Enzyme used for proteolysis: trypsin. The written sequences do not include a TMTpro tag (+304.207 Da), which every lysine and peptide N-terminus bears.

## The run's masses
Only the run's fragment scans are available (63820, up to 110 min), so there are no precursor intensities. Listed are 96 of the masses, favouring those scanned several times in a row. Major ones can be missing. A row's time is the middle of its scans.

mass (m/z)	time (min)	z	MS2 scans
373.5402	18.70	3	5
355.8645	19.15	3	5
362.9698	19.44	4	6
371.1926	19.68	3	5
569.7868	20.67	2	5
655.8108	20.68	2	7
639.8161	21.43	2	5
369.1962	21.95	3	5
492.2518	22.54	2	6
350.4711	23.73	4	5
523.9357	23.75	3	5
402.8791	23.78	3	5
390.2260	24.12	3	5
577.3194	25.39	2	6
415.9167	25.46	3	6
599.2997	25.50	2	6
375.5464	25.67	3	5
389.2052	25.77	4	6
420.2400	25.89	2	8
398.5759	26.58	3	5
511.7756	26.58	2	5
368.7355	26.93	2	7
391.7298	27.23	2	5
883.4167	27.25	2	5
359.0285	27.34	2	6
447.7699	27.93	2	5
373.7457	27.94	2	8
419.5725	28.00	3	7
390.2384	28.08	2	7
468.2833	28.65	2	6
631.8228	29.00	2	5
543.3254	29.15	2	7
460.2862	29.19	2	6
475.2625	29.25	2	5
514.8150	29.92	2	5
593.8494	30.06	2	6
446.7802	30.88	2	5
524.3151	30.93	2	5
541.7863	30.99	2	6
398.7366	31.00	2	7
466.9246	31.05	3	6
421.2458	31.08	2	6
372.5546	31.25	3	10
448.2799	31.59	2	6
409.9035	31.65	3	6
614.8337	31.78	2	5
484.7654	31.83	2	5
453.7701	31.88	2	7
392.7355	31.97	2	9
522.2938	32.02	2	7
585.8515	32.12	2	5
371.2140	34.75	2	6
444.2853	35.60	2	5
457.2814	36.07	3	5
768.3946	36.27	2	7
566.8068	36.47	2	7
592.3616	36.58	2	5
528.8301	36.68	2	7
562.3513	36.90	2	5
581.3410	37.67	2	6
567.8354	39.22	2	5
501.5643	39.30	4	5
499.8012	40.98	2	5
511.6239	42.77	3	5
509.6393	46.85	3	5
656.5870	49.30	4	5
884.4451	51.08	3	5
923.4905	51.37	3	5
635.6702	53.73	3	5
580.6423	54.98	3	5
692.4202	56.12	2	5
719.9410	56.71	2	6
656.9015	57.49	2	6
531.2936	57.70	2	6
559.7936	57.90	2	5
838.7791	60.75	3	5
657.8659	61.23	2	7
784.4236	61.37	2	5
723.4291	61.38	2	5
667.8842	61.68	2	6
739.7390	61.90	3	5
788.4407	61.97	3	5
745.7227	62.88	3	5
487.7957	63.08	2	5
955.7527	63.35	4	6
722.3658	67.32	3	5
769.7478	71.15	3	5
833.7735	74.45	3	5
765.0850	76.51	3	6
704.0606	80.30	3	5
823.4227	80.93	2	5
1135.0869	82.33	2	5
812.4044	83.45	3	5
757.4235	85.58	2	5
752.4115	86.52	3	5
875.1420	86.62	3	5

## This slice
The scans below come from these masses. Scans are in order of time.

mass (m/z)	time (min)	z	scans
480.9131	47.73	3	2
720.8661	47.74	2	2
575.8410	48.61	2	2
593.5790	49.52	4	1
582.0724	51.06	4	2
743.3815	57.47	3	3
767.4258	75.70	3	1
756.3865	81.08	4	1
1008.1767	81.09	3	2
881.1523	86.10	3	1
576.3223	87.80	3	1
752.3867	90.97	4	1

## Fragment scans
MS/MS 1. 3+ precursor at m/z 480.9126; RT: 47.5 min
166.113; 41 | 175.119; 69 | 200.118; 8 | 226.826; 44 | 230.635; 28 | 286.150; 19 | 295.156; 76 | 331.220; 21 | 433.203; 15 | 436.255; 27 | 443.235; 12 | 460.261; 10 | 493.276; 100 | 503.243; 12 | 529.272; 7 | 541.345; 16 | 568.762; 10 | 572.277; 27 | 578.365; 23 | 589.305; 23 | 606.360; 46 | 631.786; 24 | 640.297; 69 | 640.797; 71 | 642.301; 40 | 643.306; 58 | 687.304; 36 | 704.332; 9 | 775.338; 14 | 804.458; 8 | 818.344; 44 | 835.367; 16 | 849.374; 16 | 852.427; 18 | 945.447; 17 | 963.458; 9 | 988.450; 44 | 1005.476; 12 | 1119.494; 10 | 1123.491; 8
Matched peaks:
b(2): 493.276
y(4) 2+: 295.156
y(1): 175.119
b(3): 606.360
y(6)-NH3: 818.344
y(8)-NH3: 988.450
y(2) 2+: 166.113
y(5)-NH3: 687.304
y(3) 2+: 230.635
y(4)-NH3: 572.277
b(1): 436.255
y(4): 589.305
a(3): 578.365
y(2): 331.220
y(4)-H2O 2+: 286.150
b(5): 852.427
y(6): 835.367
y(8) 2+: 503.243
y(3)-NH3: 443.235
y(8): 1005.476
y(3): 460.261
y(5): 704.332
b(6)-H2O: 963.458
Proposed peptide: MGIMDEERR
Estimated probability: 99%
Competing matches: none close

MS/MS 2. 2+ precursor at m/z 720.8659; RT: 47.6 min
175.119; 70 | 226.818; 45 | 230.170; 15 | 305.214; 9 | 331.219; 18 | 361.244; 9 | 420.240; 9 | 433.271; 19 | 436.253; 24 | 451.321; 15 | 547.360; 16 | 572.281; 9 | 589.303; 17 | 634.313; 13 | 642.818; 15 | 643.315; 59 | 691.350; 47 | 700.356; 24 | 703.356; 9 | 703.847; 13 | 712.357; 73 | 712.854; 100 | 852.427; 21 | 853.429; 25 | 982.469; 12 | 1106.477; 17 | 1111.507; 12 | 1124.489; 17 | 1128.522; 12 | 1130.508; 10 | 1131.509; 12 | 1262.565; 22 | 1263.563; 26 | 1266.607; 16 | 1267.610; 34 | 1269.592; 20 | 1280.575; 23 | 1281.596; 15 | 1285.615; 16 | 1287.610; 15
The same neutral mass as scan 1, at another charge and at about the same time. Recurring here: scan 1's b(1), b(5), y(1), y(2) and y(4).
Matched peaks:
precursor-NH3 2+ 13C: 712.854
precursor-NH3 2+: 712.357
y(1): 175.119
b(1): 436.253
b(5): 852.427
y(2): 331.219
y(4): 589.303
b(8): 1266.607
y(4)-NH3: 572.281
tag ion: 305.214
Proposed peptide: MGIMDEERR
Estimated probability: 98%
Competing matches: none close

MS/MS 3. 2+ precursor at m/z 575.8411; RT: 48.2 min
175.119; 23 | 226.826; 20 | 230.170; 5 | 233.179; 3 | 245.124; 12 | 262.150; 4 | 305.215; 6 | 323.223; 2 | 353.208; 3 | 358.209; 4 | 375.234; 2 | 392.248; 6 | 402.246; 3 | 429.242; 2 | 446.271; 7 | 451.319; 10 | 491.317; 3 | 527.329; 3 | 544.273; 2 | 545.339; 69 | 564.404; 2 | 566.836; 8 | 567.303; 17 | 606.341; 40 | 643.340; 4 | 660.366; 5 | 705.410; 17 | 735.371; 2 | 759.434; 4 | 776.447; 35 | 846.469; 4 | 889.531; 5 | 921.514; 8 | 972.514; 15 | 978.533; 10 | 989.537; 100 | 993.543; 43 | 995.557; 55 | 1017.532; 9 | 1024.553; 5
Matched peaks:
y(5): 545.339
b(3): 606.341
b(5): 776.447
y(1): 175.119
b(4): 705.410
y(2)-NH3: 245.124
precursor-H2O 2+: 566.836
y(4): 446.271
b(1): 392.248
tag ion: 305.215
b(6): 889.531
y(6): 660.366
y(2): 262.150
y(6)-NH3: 643.340
y(3)-NH3: 358.209
y(7): 759.434
y(5)-H2O: 527.329
b(2): 491.317
y(3): 375.234
y(4)-NH3: 429.242
Proposed peptide: SVDVAISR
Estimated probability: 99%
Competing matches: none close

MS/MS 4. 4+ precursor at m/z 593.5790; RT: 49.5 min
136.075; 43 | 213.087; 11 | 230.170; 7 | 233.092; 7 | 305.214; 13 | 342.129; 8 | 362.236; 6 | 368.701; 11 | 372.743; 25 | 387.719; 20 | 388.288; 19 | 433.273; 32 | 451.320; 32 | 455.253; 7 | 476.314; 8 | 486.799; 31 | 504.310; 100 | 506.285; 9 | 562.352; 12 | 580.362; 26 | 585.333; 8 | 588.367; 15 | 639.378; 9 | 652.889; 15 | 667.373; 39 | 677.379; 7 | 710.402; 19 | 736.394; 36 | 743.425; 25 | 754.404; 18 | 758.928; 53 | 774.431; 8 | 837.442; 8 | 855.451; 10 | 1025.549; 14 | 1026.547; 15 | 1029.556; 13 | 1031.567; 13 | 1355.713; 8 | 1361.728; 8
Matched peaks:
b(3): 504.310
y(7) 2+: 758.928
imm. Y: 136.075
b(4): 667.373
b(5)-H2O: 736.394
y(1): 451.320
b(2): 433.273
y(2): 580.362
y(3): 743.425
y(6) 2+: 710.402
b(5): 754.404
y(4) 2+: 588.367
y(5) 2+: 652.889
tag ion: 305.214
y(2)-H2O: 562.352
int PD: 213.087
b(6): 855.451
a(4): 639.378
y(7) 3+: 506.285
a(3): 476.314
b(6)-H2O: 837.442
int PDEK: 774.431
int PDE: 342.129
int DEK: 677.379
b(1): 362.236
Proposed peptide: GAAYSTPDEKYEK
Estimated probability: 99%
Competing matches: none close

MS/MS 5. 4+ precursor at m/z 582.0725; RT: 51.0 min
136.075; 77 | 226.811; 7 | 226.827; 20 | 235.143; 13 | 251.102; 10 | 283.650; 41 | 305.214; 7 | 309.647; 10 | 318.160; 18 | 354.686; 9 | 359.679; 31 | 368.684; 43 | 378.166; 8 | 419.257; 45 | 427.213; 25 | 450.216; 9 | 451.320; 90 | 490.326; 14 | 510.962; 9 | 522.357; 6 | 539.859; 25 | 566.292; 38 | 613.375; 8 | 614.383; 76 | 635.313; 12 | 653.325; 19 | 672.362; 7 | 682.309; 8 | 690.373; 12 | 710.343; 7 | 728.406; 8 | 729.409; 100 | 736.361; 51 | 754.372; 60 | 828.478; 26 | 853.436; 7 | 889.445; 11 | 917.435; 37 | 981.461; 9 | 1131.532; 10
Matched peaks:
imm. Y: 136.075
b(4) 2+: 539.859
b(3) 2+: 490.326
b(8) 3+: 510.962
y(8): 981.461
y(5): 682.309
tag ion: 305.214
Proposed peptide: ELKVHEGELYNETR
Estimated probability: 90%
Competing matches: none close
Another precursor seems to contribute: NM(ox)STYVDYK (3+), giving y(1) 451.320, b(2) 566.292, y(2) 614.383, b(3) 653.325, y(3) 729.409, b(4) 754.372, y(4) 828.478, b(5) 917.435, b(7) 1131.532

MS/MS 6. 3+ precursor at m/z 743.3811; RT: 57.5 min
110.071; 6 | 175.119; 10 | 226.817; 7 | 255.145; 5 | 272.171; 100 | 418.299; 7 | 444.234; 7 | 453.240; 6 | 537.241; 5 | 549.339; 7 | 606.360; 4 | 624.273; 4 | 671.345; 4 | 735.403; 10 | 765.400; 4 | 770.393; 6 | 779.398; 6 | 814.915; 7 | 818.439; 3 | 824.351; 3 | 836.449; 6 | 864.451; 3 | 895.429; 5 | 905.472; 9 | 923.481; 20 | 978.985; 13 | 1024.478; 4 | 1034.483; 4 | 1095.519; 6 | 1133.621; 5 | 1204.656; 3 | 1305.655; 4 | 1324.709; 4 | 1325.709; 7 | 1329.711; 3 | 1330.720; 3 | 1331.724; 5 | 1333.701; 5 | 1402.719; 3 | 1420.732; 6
Matched peaks:
y(2): 272.171
b(6): 923.481
b(16) 2+: 978.985
y(1): 175.119
b(4): 735.403
b(6)-H2O: 905.472
b(13) 2+: 814.915
b(1): 418.299
b(2): 549.339
b(12) 2+: 779.398
b(5): 836.449
imm. H: 110.071
b(12)-H2O 2+: 770.393
b(11): 1420.732
y(10): 1095.519
b(8): 1133.621
y(2)-NH3: 255.145
y(8): 895.429
b(10): 1333.701
y(6): 671.345
y(12): 1305.655
y(9): 1024.478
b(3): 606.360
b(11)-H2O: 1402.719
b(14) 2+: 864.451
b(9): 1204.656
b(5)-H2O: 818.439
Proposed peptide: LMGETSPIAESHAVNDPR
Estimated probability: 99%
Competing matches: none close

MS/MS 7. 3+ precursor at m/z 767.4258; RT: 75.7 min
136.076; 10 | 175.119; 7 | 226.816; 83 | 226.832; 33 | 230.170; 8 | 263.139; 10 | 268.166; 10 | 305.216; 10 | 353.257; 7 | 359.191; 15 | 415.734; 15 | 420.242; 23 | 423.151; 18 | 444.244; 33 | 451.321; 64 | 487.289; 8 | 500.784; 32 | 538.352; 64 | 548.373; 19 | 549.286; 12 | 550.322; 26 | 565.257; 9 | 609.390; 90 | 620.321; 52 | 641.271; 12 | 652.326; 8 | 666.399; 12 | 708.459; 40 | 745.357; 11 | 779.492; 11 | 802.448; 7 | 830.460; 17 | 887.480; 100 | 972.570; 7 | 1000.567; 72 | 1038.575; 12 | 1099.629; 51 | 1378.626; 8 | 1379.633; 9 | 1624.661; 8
Matched peaks:
b(6): 887.480
y(3): 609.390
b(7): 1000.567
y(2): 538.352
y(1): 451.321
b(3): 620.321
b(8): 1099.629
y(4): 708.459
b(1): 420.242
int YGSD: 423.151
b(5): 830.460
y(8): 1038.575
b(2): 549.286
y(5): 779.492
tag ion: 305.216
int PLG: 268.166
int VY: 263.139
imm. Y: 136.076
a(7): 972.570
Proposed peptide: N(deam)EAPLGIVYGSDAVASK
Estimated probability: 99%
Competing matches: none close

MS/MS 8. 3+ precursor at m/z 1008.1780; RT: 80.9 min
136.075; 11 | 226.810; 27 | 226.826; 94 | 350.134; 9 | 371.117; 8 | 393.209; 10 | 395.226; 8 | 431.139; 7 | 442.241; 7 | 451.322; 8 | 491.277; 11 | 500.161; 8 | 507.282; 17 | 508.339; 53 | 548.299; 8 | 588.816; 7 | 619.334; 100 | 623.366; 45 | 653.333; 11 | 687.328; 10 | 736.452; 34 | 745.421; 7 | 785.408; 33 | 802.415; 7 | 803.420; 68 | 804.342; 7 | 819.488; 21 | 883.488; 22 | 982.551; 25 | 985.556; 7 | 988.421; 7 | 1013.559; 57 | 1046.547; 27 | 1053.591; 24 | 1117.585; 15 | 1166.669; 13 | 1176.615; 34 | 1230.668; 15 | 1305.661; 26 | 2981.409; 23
Matched peaks:
b(4): 619.334
b(6): 803.420
b(8): 1013.559
y(2): 508.339
y(3): 623.366
b(9): 1176.615
y(4): 736.452
b(6)-H2O: 785.408
y(6): 1046.547
b(10): 1305.661
y(6)-CH4SO: 982.551
y(7)-CH4SO: 1053.591
y(5): 883.488
y(5)-CH4SO: 819.488
y(8): 1230.668
y(7): 1117.585
y(8)-CH4SO: 1166.669
imm. Y: 136.075
b(2): 491.277
int PSPIYE: 687.328
int YEG: 350.134
b(3): 548.299
int PSPI: 395.226
y(1): 451.322
a(8): 985.556
y(5) 2+: 442.241
int EGED: 431.139
Proposed peptide: GEGAPSPIYEGEDSVIAYM(ox)LDGK
Estimated probability: 99%
Competing matches: none close

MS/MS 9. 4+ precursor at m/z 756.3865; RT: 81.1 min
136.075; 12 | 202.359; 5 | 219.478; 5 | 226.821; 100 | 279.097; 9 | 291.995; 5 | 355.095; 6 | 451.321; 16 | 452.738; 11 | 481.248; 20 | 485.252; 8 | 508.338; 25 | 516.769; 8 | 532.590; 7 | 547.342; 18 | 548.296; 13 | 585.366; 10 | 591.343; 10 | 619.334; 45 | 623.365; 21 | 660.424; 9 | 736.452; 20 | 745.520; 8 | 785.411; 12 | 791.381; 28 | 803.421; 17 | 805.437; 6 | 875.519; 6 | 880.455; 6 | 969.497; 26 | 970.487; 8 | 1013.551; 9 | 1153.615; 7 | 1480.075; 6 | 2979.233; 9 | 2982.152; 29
The same neutral mass as scan 8, in a different charge state and at about the same time. Shared peaks include scan 8's b(3), b(4), b(6), b(8), y(1), y(2), y(3) and y(4).
Matched peaks:
b(4): 619.334
y(2): 508.338
y(3): 623.365
y(4): 736.452
b(6): 803.421
y(1): 451.321
b(3): 548.296
imm. Y: 136.075
b(6)-H2O: 785.411
a(4): 591.343
b(8): 1013.551
Proposed peptide: GEGAPSPIYEGEDSVIAYM(ox)LDGK
Estimated probability: 90%
Competing matches: none close

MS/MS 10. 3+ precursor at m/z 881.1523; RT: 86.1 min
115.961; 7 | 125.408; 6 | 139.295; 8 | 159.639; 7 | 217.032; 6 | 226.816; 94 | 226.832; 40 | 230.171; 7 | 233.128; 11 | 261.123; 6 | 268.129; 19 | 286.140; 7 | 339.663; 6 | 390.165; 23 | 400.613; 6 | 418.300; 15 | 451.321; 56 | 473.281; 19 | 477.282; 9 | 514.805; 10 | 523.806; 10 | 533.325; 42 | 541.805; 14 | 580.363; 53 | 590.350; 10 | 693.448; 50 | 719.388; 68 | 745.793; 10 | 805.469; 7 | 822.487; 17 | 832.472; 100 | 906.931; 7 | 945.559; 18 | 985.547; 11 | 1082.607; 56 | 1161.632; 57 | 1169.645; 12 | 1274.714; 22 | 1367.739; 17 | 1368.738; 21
Matched peaks:
b(5): 832.472
b(4): 719.388
b(8): 1161.632
y(6): 1082.607
y(1): 451.321
y(2): 580.363
y(3): 693.448
b(2): 533.325
int PYE: 390.165
b(9): 1274.714
y(9) 13C: 1368.738
int PTS-H2O: 268.129
b(6): 945.559
y(4): 822.487
y(9): 1367.739
b(1): 418.300
y(6) 2+: 541.805
y(7): 1169.645
int PY-CO: 233.128
y(5): 985.547
b(3): 590.350
int PTS: 286.140
y(4)-NH3: 805.469
int PY: 261.123
Proposed peptide: LN(deam)GEIITDLPTSPYELEK
Estimated probability: 99%
Competing matches: none close

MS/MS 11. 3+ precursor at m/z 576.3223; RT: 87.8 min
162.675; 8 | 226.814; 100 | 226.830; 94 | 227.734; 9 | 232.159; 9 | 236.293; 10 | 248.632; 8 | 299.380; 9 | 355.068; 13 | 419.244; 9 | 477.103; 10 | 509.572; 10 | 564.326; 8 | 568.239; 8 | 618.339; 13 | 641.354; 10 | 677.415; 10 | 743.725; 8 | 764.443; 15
Matched peaks:
b(5): 764.443
y(5): 618.339
b(4): 677.415
y(3): 419.244
b(3): 564.326
Proposed peptide: TGTLSMTIQAMLR
Estimated probability: 90%
Competing matches: none close

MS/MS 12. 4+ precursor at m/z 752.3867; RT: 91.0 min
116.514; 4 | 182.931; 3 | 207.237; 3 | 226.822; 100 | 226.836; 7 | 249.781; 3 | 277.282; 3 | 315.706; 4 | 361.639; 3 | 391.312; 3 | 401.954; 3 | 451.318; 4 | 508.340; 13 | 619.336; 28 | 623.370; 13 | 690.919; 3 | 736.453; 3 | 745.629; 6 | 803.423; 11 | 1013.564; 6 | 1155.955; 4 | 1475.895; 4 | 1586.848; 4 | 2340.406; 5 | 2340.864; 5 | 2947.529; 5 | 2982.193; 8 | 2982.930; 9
Relative to scan 8, this peptide measures about 15.99 Da lighter. Recurring here: that scan's b(4), b(6), b(8), y(1), y(2), y(3) and y(4).
Matched peaks:
b(4): 619.336
y(2): 508.340
y(3): 623.370
b(6): 803.423
b(8): 1013.564
y(1): 451.318
y(4): 736.453
Proposed peptide: GEGAPSPIYEGEDSVIAYMLDGK
Estimated probability: 90%
Competing matches: none close

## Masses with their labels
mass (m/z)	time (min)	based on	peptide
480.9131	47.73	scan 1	MGIMDEERR
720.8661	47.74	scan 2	MGIMDEERR
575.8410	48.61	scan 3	SVDVAISR
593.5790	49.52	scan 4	GAAYSTPDEKYEK
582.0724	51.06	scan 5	ELKVHEGELYNETR
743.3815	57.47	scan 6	LMGETSPIAESHAVNDPR
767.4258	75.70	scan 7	N(deam)EAPLGIVYGSDAVASK
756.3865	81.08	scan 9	GEGAPSPIYEGEDSVIAYM(ox)LDGK
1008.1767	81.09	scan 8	GEGAPSPIYEGEDSVIAYM(ox)LDGK
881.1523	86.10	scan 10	LN(deam)GEIITDLPTSPYELEK
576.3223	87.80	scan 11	TGTLSMTIQAMLR
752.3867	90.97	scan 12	GEGAPSPIYEGEDSVIAYMLDGK